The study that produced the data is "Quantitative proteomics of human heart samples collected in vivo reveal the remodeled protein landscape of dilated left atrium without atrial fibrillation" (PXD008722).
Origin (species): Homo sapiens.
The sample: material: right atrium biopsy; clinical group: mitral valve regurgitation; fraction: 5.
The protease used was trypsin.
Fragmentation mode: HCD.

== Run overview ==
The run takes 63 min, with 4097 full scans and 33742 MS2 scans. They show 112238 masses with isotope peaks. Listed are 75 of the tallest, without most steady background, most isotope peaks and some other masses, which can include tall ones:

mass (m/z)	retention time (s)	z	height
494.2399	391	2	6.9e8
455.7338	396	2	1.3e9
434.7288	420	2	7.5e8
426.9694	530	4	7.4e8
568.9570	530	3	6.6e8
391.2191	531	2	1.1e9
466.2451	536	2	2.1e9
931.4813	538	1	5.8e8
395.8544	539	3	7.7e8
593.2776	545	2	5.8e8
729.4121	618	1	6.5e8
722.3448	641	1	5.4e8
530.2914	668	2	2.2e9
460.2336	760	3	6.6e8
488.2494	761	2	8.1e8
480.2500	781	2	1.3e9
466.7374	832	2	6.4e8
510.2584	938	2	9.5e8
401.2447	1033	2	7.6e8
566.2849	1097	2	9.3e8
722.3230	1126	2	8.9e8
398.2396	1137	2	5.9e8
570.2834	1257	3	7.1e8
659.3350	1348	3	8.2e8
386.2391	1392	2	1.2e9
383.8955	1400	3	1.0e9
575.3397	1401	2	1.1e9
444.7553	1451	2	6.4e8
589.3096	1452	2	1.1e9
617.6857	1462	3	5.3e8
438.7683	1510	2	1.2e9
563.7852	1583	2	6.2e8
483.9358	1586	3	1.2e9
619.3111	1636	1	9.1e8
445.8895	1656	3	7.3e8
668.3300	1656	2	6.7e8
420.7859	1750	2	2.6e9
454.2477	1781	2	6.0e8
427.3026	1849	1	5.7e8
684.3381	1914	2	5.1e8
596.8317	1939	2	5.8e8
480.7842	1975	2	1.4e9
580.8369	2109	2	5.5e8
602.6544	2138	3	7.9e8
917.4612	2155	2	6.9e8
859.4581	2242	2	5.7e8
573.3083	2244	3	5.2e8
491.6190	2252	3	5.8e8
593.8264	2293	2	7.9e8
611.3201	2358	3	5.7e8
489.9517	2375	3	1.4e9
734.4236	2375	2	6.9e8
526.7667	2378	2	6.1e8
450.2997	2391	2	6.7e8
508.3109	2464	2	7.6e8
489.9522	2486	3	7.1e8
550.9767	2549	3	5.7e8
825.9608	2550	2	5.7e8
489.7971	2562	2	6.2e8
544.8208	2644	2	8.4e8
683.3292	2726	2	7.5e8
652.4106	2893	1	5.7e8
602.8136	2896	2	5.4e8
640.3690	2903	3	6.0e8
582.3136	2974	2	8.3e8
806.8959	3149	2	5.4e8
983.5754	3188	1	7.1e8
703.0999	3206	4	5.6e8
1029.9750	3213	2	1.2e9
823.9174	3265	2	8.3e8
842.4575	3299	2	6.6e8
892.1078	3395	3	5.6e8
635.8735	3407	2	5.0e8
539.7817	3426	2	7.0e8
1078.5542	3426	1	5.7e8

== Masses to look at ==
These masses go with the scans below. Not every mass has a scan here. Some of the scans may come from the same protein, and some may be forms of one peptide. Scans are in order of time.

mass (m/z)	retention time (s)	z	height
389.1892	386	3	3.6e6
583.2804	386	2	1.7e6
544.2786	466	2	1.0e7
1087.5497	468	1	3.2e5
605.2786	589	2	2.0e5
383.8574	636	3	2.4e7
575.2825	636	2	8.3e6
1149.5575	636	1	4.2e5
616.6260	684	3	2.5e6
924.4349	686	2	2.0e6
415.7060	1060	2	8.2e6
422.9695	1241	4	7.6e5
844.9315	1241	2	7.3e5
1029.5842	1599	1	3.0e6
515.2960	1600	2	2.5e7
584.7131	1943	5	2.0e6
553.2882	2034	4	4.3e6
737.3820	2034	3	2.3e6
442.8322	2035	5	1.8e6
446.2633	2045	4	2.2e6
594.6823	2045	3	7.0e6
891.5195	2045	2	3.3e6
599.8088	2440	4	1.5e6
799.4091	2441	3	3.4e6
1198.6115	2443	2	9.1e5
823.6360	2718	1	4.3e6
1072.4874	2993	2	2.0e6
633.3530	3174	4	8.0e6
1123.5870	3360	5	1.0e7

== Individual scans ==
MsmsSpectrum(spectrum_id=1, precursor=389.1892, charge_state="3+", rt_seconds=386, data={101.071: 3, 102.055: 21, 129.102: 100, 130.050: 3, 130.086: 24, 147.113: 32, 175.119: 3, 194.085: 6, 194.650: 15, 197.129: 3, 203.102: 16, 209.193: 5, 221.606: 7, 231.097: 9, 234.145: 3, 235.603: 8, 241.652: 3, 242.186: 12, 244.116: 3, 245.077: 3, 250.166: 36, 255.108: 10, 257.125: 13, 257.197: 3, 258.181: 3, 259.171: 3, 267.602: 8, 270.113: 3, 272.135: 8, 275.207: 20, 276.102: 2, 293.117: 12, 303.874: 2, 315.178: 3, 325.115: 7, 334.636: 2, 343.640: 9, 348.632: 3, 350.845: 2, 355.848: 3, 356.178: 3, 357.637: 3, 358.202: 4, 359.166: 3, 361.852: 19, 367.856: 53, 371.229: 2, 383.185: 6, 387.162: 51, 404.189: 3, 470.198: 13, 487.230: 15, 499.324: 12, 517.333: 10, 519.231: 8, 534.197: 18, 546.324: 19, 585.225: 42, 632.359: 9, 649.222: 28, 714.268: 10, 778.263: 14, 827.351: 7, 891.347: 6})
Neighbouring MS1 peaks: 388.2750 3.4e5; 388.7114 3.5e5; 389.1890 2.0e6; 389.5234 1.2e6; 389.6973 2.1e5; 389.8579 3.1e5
Marked peaks:
129.102 → y1-H2O
367.856 → precursor-CH4SO+++
387.162 → b3
585.225 → b5-CH4SO
250.166 → y4-H2O++
147.113 → y1
649.222 → b5
130.086 → y1-NH3
102.055 → immonium E
275.207 → y2
534.197 → b4
194.650 → y3++
778.263 → b6
470.198 → b4-CH4SO
242.186 → int. LK
499.324 → y4-H2O
714.268 → b6-CH4SO
255.108 → b2-NH3
517.333 → y4
632.359 → y5
272.135 → b2
267.602 → b4++
827.351 → b7-CH4SO
325.115 → b5++
194.085 → b3++
383.185 → precursor-H2O+++
891.347 → b7
245.077 → int. DE
259.171 → y4++
258.181 → y2-NH3
359.166 → a3
257.197 → y2-H2O
350.845 → y8+++
371.229 → int. ELK
Peptide call: DRDM[+15.9949]DELKK, 0.99

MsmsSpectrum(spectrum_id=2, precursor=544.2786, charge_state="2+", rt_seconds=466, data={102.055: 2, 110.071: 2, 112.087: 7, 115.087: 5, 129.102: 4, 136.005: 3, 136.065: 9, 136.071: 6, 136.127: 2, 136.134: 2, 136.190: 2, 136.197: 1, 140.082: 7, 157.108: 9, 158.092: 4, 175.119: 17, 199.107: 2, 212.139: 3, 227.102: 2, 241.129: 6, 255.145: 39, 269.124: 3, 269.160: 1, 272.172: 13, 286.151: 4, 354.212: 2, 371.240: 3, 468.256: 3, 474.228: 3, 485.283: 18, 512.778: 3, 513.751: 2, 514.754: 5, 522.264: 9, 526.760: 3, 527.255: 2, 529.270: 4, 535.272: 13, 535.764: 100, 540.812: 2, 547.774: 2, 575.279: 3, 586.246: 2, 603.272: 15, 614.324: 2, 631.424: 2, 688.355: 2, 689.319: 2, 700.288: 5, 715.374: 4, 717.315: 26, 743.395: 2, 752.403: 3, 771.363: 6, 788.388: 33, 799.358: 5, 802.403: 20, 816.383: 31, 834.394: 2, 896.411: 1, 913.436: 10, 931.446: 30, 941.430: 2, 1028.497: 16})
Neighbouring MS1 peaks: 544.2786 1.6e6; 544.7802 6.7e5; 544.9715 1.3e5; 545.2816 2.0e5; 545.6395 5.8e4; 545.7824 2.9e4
Marked peaks:
535.764 → precursor-NH3++
255.145 → y2-NH3
788.388 → a7
816.383 → b7
931.446 → y8
717.315 → b6
802.403 → y7
485.283 → y4
175.119 → y1
603.272 → b5
272.172 → y2
535.272 → precursor-H2O++
913.436 → b8
157.108 → y1-H2O
112.087 → immonium R-NH3
700.288 → b6-NH3
799.358 → b7-NH3
715.374 → y6
158.092 → y1-NH3
286.151 → b2
575.279 → a5
269.124 → b2-NH3
371.240 → y3
474.228 → b4
468.256 → y4-NH3
586.246 → b5-NH3
614.324 → y5
689.319 → a6
102.055 → immonium E
354.212 → y3-NH3
896.411 → b8-NH3
Peptide call: RESTENVPR, 0.99

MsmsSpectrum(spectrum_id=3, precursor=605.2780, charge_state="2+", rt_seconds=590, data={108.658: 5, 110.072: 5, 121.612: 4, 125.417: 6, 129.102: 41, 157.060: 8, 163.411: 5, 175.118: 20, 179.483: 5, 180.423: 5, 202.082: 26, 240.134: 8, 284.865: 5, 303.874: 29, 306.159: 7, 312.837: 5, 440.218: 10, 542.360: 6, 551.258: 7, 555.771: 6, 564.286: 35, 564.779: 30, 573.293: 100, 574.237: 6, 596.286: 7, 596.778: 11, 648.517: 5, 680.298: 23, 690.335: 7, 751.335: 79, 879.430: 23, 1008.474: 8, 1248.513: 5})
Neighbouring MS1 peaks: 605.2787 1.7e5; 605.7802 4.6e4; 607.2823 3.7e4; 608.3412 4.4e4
Marked peaks:
751.335 → y6
202.082 → b2
879.430 → y7
680.298 → y5
175.118 → y1
440.218 → y7++
1008.474 → y8
551.258 → y4
Peptide call: SNEKAEEW[+3.9949]GR, 0.85

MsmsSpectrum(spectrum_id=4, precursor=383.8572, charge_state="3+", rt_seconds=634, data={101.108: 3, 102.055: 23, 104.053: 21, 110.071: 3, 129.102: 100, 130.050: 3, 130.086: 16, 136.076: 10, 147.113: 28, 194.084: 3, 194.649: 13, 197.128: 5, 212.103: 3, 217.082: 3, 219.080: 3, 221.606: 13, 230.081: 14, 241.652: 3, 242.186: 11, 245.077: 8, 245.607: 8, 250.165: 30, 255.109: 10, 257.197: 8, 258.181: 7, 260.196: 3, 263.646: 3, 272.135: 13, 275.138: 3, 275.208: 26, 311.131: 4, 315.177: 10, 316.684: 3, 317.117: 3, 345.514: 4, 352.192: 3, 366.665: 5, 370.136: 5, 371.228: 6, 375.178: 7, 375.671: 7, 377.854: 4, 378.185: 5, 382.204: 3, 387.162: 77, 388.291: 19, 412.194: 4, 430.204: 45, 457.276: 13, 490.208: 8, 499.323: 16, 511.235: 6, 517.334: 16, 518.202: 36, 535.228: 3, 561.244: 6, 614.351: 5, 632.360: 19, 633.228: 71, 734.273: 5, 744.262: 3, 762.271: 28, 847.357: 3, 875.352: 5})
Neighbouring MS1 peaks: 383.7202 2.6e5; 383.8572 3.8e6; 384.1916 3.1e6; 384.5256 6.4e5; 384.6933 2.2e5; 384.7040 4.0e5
Against scan 1, the neutral mass is about 16.00 Da lighter. The peaks in common include scan 1's b2, b3, b3++, y1, y2, y3++, y4 and y5. Moved by the same mass, divided by the ion's charge: that scan's b4 to 518.202, b5 to 633.228, b5++ to 317.117, b6 to 762.271, b7 to 875.352.
Marked peaks:
129.102 → y1-H2O
387.162 → b3
633.228 → b5
518.202 → b4
250.165 → y4-H2O++
762.271 → b6
147.113 → y1
275.208 → y2
102.055 → immonium E
104.053 → immonium M
388.291 → y3
632.360 → y5
499.323 → y4-H2O
517.334 → y4
130.086 → y1-NH3
194.649 → y3++
272.135 → b2
242.186 → int. LK
255.109 → b2-NH3
245.077 → int. DE
490.208 → a4
257.197 → y2-H2O
258.181 → y2-NH3
371.228 → int. ELK
614.351 → y5-H2O
378.185 → precursor-NH3+++
370.136 → b3-NH3
734.273 → a6
875.352 → b7
345.514 → y8+++
377.854 → precursor-H2O+++
316.684 → y5++
744.262 → b6-H2O
217.082 → int. DE-CO
194.084 → b3++
847.357 → a7
101.108 → immonium K
317.117 → b5++
382.204 → y6++
Peptide call: DRDMDELKK, 0.99

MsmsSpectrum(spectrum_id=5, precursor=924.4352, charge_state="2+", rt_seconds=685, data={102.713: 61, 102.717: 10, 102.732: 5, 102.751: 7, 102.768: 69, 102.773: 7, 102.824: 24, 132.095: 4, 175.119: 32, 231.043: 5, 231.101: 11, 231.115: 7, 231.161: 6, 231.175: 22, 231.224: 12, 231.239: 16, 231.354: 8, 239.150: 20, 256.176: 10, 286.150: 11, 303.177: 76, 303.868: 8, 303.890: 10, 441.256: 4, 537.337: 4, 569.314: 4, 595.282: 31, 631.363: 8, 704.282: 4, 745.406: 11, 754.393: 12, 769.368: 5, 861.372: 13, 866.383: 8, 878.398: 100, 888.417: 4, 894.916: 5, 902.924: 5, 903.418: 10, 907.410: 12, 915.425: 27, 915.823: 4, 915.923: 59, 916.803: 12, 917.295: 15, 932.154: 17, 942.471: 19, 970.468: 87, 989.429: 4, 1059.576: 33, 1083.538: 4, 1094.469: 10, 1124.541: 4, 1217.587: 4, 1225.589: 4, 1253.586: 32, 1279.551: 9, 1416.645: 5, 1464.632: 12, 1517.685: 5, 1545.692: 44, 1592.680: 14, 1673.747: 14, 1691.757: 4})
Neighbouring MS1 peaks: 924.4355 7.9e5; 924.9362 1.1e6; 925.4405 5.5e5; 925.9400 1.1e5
Marked peaks:
878.398 → y7
970.468 → b9
303.177 → y2
915.923 → precursor-NH3++
1545.692 → b14
1253.586 → b12
175.119 → y1
595.282 → y4
915.425 → precursor-H2O++
239.150 → b2-NH3
942.471 → a9
1673.747 → b15
1592.680 → y14
861.372 → y7-NH3
1464.632 → y13
754.393 → b7
286.150 → y2-NH3
256.176 → b2
1094.469 → y9
1279.551 → y11
866.383 → y15-NH3++
1416.645 → b13
1517.685 → a14
989.429 → y8-H2O
569.314 → b5
1225.589 → a12
441.256 → b4
704.282 → int. PGEYEQ
1124.541 → b11
Peptide call: VRQGQGQSEPGEYEQR, 0.99

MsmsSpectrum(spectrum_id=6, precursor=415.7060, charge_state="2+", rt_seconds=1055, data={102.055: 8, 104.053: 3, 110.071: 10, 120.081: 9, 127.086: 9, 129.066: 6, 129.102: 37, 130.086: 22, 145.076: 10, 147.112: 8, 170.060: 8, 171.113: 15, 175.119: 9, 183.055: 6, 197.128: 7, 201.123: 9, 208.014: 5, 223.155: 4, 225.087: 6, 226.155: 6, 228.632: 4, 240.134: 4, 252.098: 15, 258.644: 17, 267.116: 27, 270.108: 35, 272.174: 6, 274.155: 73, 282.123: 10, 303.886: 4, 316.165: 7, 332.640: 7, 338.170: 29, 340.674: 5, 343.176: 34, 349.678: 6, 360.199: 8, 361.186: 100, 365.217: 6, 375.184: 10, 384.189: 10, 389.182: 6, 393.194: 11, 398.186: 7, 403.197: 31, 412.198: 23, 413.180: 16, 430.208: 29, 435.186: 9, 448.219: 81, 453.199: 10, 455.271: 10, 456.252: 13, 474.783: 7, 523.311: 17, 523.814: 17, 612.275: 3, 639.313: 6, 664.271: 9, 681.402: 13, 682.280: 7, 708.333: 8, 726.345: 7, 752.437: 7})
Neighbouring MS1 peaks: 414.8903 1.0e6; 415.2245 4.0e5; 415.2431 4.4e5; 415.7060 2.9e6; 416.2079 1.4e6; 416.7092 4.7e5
Marked peaks: no ion series assigned
Peptide call: none found

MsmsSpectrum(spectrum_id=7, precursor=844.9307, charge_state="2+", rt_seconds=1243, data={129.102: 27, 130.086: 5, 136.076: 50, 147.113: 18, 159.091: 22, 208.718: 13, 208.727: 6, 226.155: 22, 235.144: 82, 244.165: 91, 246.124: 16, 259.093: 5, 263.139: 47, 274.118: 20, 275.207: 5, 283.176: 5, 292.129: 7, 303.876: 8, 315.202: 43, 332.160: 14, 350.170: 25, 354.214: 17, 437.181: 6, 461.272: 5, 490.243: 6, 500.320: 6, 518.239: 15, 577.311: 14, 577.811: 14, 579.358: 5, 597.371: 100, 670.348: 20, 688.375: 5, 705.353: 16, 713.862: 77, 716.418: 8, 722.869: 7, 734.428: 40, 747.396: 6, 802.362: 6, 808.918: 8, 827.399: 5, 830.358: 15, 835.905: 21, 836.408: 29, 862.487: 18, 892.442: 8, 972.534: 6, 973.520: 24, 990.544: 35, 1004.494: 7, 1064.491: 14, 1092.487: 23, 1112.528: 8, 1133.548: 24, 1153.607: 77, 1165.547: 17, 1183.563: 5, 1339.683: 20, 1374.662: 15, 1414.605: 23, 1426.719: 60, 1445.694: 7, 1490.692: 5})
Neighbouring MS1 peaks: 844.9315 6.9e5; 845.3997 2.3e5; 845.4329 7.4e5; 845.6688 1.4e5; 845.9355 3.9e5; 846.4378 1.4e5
Marked peaks:
597.371 → y6
244.165 → y2
235.144 → a2
713.862 → y12++
1153.607 → y10
1426.719 → y12
136.076 → immonium Y
263.139 → b2
315.202 → y3
734.428 → y7
990.544 → y9
836.408 → precursor-NH3++
129.102 → y1-H2O
350.170 → b3
973.520 → y9-NH3
1092.487 → b8
226.155 → y2-H2O
159.091 → immonium W
670.348 → y11++
274.118 → int. SW
1339.683 → y11
862.487 → y8
147.113 → y1
354.214 → int. PGKA
705.353 → y12-NH3++
246.124 → int. SW-CO
1374.662 → b11
518.239 → b4-H2O
1064.491 → a8
577.811 → y10++ 13C
577.311 → y10++
332.160 → b3-H2O
1445.694 → b12
292.129 → int. YQ
437.181 → int. SWY
500.320 → y5
283.176 → int. PGK
130.086 → y1-NH3
Peptide call: YVSWYQQHPGKAPK, 0.99

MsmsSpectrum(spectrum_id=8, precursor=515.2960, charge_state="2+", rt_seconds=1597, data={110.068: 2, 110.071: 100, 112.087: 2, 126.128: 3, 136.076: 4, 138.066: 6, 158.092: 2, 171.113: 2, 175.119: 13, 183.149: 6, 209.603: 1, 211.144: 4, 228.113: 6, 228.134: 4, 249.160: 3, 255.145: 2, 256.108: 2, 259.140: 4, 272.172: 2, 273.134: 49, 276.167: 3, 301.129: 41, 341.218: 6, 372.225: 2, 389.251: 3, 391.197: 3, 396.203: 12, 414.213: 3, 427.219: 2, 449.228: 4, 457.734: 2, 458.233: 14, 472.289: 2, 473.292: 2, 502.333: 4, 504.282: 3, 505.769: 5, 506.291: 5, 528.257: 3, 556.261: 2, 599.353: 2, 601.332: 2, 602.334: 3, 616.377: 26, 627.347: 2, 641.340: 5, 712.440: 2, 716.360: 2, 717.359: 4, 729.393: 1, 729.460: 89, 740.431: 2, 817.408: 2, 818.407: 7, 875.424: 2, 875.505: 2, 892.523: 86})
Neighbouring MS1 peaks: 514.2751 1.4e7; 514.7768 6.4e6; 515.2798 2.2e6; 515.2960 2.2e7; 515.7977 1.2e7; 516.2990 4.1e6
Marked peaks:
110.071 → immonium H
729.460 → y6
892.523 → y7
273.134 → a2
301.129 → b2
616.377 → y5
175.119 → y1
396.203 → b3-H2O
341.218 → int. INL
506.291 → precursor-H2O++
641.340 → b5
259.140 → y2-NH3
228.134 → int. IN
502.333 → y4
136.076 → immonium Y
391.197 → int. YIN
389.251 → y3
414.213 → b3
504.282 → int. YINL
276.167 → y2
528.257 → b4
599.353 → y5-NH3
158.092 → y1-NH3
112.087 → immonium R-NH3
712.440 → y6-NH3
875.505 → y7-NH3
372.225 → y3-NH3
Peptide call: HYINLITR, 0.99

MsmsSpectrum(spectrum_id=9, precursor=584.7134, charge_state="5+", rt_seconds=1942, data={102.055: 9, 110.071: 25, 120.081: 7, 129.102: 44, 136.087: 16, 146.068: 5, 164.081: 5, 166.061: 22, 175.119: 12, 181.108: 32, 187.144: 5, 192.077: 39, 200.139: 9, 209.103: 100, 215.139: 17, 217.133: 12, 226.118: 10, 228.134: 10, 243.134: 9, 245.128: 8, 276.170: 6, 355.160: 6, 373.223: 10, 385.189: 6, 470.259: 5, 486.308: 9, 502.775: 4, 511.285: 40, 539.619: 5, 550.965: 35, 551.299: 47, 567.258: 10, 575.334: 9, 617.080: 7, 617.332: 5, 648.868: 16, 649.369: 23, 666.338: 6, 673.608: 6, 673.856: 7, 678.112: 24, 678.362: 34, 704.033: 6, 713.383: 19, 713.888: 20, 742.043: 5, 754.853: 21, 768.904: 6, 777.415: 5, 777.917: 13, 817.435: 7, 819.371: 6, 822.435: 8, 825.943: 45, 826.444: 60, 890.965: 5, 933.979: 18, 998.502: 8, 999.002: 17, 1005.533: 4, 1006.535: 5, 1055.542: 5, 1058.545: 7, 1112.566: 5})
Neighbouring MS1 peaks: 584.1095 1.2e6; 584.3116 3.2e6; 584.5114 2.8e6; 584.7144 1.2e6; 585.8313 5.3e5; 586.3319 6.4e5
Marked peaks:
209.103 → b2
826.444 → y14++ 13C
551.299 → y14+++ 13C
825.943 → y14++
511.285 → y9++
550.965 → y14+++
181.108 → a2
110.071 → immonium H
649.369 → y11++ 13C
713.888 → y12++ 13C
713.383 → y12++
933.979 → y16++
999.002 → y17++ 13C
648.868 → y11++
777.917 → y13++ 13C
175.119 → y1
373.223 → int. PFK
575.334 → y10++
486.308 → int. PFKI
102.055 → immonium E
998.502 → y17++
817.435 → y14-NH3++
120.081 → immonium F
768.904 → y13-NH3++
355.160 → int. EPQ
777.415 → y13++
470.259 → int. INLE
502.775 → y9-NH3++
Peptide call: AHPFKINLESEPQEFKPIGTAHNRR with an M+3 precursor, 0.90

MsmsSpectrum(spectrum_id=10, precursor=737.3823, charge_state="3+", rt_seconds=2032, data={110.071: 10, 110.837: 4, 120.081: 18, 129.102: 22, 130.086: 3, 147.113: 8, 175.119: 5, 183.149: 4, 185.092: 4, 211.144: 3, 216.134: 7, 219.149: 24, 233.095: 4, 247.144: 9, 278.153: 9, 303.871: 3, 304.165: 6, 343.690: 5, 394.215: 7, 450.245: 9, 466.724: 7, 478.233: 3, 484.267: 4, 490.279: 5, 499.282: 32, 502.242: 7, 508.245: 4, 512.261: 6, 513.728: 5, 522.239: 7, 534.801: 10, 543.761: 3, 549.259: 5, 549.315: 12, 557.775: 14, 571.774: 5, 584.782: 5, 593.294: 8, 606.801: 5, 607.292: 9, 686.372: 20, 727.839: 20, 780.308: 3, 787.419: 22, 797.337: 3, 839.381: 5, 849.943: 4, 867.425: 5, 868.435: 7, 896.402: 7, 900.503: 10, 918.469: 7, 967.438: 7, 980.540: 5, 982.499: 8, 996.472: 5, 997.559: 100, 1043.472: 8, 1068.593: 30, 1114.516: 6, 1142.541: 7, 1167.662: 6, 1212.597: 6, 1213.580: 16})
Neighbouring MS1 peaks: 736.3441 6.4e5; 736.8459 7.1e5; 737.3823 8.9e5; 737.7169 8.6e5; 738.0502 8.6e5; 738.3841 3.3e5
Marked peaks:
997.559 → y8
499.282 → y8++
1068.593 → y9
219.149 → a2
787.419 → y6
686.372 → y5
120.081 → immonium F
1213.580 → b11
549.315 → y4
900.503 → y7
110.071 → immonium H
534.801 → y9++
247.144 → b2
450.245 → y3
607.292 → b11++
1043.472 → b9
982.499 → y17++
1142.541 → b10
522.239 → b9++
394.215 → y6++
918.469 → y15++
512.261 → b5
1167.662 → y10
304.165 → b3
571.774 → b10++
513.728 → b9-NH3++
490.279 → y8-H2O++
175.119 → y1
343.690 → y5++
849.943 → y14++
183.149 → int. PL-CO
484.267 → a5
211.144 → int. PL
Peptide call: VFGAHKDC[+57.0215]QVAPLTHVFQR, 0.99

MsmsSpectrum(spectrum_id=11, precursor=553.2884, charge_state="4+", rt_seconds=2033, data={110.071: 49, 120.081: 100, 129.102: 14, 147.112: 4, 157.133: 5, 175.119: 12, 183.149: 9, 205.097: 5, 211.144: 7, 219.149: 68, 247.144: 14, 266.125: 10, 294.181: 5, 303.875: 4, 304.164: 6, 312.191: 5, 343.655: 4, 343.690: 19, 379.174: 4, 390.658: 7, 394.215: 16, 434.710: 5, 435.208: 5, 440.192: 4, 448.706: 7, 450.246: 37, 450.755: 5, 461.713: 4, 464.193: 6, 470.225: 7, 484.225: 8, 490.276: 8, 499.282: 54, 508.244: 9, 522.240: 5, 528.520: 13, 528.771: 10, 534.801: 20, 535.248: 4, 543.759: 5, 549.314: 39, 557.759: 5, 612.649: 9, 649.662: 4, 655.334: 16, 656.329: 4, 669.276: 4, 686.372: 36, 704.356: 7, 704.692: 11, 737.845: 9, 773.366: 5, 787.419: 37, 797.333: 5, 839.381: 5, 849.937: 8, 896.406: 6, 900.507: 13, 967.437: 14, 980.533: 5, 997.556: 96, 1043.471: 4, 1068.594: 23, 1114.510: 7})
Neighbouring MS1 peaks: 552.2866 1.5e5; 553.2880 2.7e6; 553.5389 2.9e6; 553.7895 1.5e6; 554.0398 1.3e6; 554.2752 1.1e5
Same neutral mass as scan 10, at another charge and at about the same time. Recurring here: scan 10's y6, y6++, y7, y8, y8++, y9, y9++ and y14++.
Marked peaks:
120.081 → immonium F
997.556 → y8
219.149 → a2
499.282 → y8++
110.071 → immonium H
549.314 → y4
450.246 → y3
787.419 → y6
686.372 → y5
1068.594 → y9
534.801 → y9++
343.690 → y5++
655.334 → y17+++
394.215 → y6++
247.144 → b2
528.520 → y18++++
900.507 → y7
175.119 → y1
704.692 → y18+++ 13C
528.771 → y18++++ 13C
266.125 → int. GAH
183.149 → int. PL-CO
612.649 → y15+++
490.276 → y8-H2O++
849.937 → y14++
704.356 → y18+++
211.144 → int. PL
304.164 → b3
312.191 → int. PLT
205.097 → int. FG
450.755 → y7++
522.240 → b9++
294.181 → int. PLT-H2O
980.533 → y8-NH3
1043.471 → b9
Peptide call: VFGAHKDC[+57.0215]QVAPLTHVFQR, 0.99

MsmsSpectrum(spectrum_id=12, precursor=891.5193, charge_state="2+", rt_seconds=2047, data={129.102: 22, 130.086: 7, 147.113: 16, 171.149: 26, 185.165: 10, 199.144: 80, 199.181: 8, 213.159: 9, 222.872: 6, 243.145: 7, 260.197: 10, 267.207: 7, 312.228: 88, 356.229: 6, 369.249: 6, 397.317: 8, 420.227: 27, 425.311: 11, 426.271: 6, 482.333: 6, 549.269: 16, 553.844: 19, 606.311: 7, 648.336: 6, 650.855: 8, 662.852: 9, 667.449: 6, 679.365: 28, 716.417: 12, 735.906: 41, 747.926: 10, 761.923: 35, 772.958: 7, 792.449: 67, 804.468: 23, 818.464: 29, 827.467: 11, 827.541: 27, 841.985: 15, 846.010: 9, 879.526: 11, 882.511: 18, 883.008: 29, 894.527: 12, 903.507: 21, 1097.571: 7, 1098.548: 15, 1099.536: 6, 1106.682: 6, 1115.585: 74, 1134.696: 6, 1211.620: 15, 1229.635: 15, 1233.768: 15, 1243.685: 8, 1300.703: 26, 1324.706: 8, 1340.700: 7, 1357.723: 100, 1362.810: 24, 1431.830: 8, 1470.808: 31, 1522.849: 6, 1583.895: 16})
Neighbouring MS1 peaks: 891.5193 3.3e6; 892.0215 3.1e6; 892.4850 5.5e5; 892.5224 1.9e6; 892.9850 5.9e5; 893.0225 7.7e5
Marked peaks:
1357.723 → y12
312.228 → b3
199.144 → b2
1115.585 → y9
792.449 → y14++
735.906 → y13++
761.923 → b14++
1470.808 → y13
818.464 → b15++
883.008 → precursor-NH3++
679.365 → y12++
420.227 → y3
1300.703 → y11
171.149 → a2
1362.810 → b13
129.102 → y1-H2O
903.507 → y7
882.511 → precursor-H2O++
549.269 → y4
1583.895 → y14
147.113 → y1
841.985 → y15++
1233.768 → b12
879.526 → b9
425.311 → b4
260.197 → y2
185.165 → int. VL-CO
213.159 → int. VL
1243.685 → y10
397.317 → a4
650.855 → y11++
243.145 → int. GGK
1340.700 → y12-NH3
130.086 → y1-NH3
1097.571 → y9-H2O
356.229 → int. IGGK
667.449 → b7
1522.849 → b14
482.333 → b5
1134.696 → b11
648.336 → y5
Peptide call: VVLIGGKPDRVVEC[+57.0215]IK, 0.99

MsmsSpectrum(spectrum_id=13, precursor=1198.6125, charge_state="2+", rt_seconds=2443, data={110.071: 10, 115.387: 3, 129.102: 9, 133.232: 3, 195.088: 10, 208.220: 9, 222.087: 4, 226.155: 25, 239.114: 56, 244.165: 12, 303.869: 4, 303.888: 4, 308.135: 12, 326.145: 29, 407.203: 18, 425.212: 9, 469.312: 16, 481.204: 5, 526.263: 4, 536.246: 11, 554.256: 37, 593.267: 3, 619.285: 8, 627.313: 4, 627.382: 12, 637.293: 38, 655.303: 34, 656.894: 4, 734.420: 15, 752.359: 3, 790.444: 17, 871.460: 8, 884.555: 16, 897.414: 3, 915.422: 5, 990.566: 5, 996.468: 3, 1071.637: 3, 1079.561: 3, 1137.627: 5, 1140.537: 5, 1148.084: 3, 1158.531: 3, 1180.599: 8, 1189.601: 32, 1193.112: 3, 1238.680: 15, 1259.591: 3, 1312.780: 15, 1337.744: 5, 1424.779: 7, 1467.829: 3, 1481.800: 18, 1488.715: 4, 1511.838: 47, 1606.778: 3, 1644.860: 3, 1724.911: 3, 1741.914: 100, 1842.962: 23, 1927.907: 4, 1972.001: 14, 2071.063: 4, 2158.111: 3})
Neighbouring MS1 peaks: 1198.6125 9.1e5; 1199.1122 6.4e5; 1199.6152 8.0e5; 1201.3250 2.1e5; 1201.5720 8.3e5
Marked peaks:
1741.914 → y16
239.114 → b2
637.293 → b6-H2O
554.256 → b5
655.303 → b6
1189.601 → precursor-H2O++
326.145 → b3
226.155 → y2-H2O
1842.962 → y17
407.203 → b4-H2O
1481.800 → y14
790.444 → y7
469.312 → y4
1238.680 → y11
1972.001 → y18
244.165 → y2
627.382 → y6
308.135 → b3-H2O
536.246 → b5-H2O
110.071 → immonium H
129.102 → y1-H2O
425.212 → b4
871.460 → y16++
1424.779 → y13
990.566 → y9
1137.627 → y10
915.422 → b8
1140.537 → b11-H2O
1337.744 → y12
1927.907 → b18
627.313 → a6
526.263 → a5
2071.063 → y19
1259.591 → b12
2158.111 → y20
1079.561 → y20++
897.414 → b8-H2O
1148.084 → y21++
1606.778 → b15
752.359 → b7
1158.531 → b11
1644.860 → y15
Peptide call: THSVETPYGSVTFTVYGTPKPK, 0.99

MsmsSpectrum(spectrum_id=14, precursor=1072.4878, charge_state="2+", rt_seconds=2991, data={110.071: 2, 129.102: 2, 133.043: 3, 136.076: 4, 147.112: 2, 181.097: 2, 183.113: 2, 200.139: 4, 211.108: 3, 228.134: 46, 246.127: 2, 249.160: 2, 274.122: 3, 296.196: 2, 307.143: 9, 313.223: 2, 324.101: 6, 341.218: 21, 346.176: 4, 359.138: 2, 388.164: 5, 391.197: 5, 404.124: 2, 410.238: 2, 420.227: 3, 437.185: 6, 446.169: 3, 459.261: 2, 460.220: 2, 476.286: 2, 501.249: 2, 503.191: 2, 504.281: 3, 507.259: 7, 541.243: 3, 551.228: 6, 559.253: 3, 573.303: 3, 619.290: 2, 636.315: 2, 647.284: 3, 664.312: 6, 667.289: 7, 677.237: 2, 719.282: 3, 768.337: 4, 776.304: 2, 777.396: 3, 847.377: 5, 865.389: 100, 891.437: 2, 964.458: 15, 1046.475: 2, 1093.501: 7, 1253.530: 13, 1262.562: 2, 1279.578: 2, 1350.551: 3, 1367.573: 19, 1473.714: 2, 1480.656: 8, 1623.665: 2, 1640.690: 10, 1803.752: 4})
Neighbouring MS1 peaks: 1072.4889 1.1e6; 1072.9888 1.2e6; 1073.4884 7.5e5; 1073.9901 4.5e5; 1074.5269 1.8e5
Marked peaks:
865.389 → y7
228.134 → b2
341.218 → b3
1367.573 → y11
964.458 → y8
1253.530 → y10
1640.690 → y13
307.143 → y2
1480.656 → y12
507.259 → y4
667.289 → y5
1093.501 → y9
324.101 → int. YC[+57.0215]
664.312 → b5
551.228 → int. NIYC[+57.0215]
437.185 → int. IYC[+57.0215]
847.377 → y7-H2O
391.197 → int. NIY
388.164 → int. C[+57.0215]LN
136.076 → immonium Y
1803.752 → y14
200.139 → a2
768.337 → y6
420.227 → y3
777.396 → b6
719.282 → int. PTC[+57.0215]SLC[+57.0215]
133.043 → immonium C(cam)
1350.551 → y11-NH3
211.108 → b2-NH3
559.253 → int. PTC[+57.0215]SL
647.284 → b5-NH3
504.281 → b4
446.169 → int. PTC[+57.0215]S
274.122 → int. C[+57.0215]L
476.286 → a4
129.102 → y1-H2O
147.112 → y1
404.124 → int. NC[+57.0215]E
246.127 → int. C[+57.0215]L-CO
636.315 → a5
503.191 → int. NC[+57.0215]EV
359.138 → int. PTC[+57.0215]
1279.578 → b10
891.437 → b7
1262.562 → b10-NH3
313.223 → a3
1623.665 → y13-NH3
Peptide call: INIYC[+57.0215]LNC[+57.0215]EVPTC[+57.0215]SLC[+57.0215]K, 0.99

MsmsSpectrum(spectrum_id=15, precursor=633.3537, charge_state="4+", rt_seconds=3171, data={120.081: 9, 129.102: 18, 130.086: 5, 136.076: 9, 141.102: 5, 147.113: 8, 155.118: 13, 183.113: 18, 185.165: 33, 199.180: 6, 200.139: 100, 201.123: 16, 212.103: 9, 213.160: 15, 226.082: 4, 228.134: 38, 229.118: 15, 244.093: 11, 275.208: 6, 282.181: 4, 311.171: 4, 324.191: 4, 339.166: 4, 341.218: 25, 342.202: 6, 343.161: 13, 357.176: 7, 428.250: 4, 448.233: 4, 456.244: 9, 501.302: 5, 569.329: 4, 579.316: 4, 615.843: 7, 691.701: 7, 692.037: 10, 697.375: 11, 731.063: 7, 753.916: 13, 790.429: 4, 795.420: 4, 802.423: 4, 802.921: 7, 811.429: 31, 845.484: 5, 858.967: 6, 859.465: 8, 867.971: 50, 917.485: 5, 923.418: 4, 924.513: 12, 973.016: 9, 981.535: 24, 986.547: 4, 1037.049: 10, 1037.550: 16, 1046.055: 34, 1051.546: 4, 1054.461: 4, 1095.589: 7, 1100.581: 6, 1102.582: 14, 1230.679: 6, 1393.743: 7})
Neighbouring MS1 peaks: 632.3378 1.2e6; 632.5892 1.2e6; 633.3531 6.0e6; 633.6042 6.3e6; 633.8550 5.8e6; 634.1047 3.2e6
Marked peaks:
200.139 → a2
867.971 → y14++
228.134 → b2
1046.055 → y17++
185.165 → int. LV-CO
811.429 → y13++
341.218 → b3
981.535 → y16++
129.102 → y1-H2O
201.123 → int. VE-CO
1037.550 → y17-NH3++
229.118 → int. VE
213.160 → int. LV
1102.582 → y9
343.161 → int. VEN
753.916 → y12++
924.513 → y15++
697.375 → y11++
244.093 → int. EN
1037.049 → y17-H2O++
973.016 → y16-NH3++
136.076 → immonium Y
456.244 → int. LVEN
147.113 → y1
859.465 → y14-NH3++
615.843 → y10++
1393.743 → y11
1095.589 → y18++
357.176 → int. ENI
802.921 → y13-NH3++
1230.679 → y10
342.202 → int. LVE
275.208 → y2
858.967 → y14-H2O++
845.484 → y7
501.302 → y4
130.086 → y1-NH3
226.082 → int. EN-H2O
339.166 → int. ENI-H2O
802.423 → y13-H2O++
324.191 → b3-NH3
569.329 → b5
Peptide call: NLLVENIIDIYKQESTRPEKK, 0.99

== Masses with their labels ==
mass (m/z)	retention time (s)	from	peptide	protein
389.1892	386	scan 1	DRDM[+15.9949]DELKK	ATP1A1
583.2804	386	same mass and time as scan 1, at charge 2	DRDM[+15.9949]DELKK	ATP1A1
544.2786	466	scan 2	RESTENVPR	NPY
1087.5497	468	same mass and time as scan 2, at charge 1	RESTENVPR	NPY
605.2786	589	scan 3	SNEKAEEW[+3.9949]GR	SAA4
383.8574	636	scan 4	DRDMDELKK	ATP1A1
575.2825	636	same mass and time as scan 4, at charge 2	DRDMDELKK	ATP1A1
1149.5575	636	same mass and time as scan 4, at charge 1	DRDMDELKK	ATP1A1
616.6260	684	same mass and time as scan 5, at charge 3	VRQGQGQSEPGEYEQR	MCAM
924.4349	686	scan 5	VRQGQGQSEPGEYEQR	MCAM
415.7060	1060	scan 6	unknown	-
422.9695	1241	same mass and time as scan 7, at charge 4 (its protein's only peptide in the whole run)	YVSWYQQHPGKAPK	IGLV2-11 (or a close relative) (rests on one peptide)
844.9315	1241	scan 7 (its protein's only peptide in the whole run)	YVSWYQQHPGKAPK	IGLV2-11 (or a close relative) (rests on one peptide)
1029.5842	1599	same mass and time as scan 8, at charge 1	HYINLITR	NPY
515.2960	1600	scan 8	HYINLITR	NPY
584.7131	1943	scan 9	AHPFKINLESEPQEFKPIGTAHNRR with an M+3 precursor	PDLIM3 (or a close relative)
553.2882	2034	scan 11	VFGAHKDC[+57.0215]QVAPLTHVFQR	TRIM55
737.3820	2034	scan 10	VFGAHKDC[+57.0215]QVAPLTHVFQR	TRIM55
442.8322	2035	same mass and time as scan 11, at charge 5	VFGAHKDC[+57.0215]QVAPLTHVFQR	TRIM55
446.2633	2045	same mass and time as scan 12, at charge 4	VVLIGGKPDRVVEC[+57.0215]IK	HNRNPK
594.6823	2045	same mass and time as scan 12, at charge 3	VVLIGGKPDRVVEC[+57.0215]IK	HNRNPK
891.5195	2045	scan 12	VVLIGGKPDRVVEC[+57.0215]IK	HNRNPK
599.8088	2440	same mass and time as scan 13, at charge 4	THSVETPYGSVTFTVYGTPKPK	NDRG2
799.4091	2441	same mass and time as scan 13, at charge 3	THSVETPYGSVTFTVYGTPKPK	NDRG2
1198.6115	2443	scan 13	THSVETPYGSVTFTVYGTPKPK	NDRG2
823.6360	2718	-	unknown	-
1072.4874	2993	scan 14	INIYC[+57.0215]LNC[+57.0215]EVPTC[+57.0215]SLC[+57.0215]K	TRIM55
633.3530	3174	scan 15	NLLVENIIDIYKQESTRPEKK	TRIM55
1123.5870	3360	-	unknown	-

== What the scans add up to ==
- Scans 2 and 8: 2 peptides of Pro-neuropeptide Y (NPY, P01303). These scans cover residues 54-61 and 80-88 of its 97 residues.
- Scans 10, 11, 14 and 15: 3 peptides of Tripartite motif-containing protein 55 (TRIM55, Q9BYV6). These scans cover residues 98-118 and 132-167 of its 548 residues.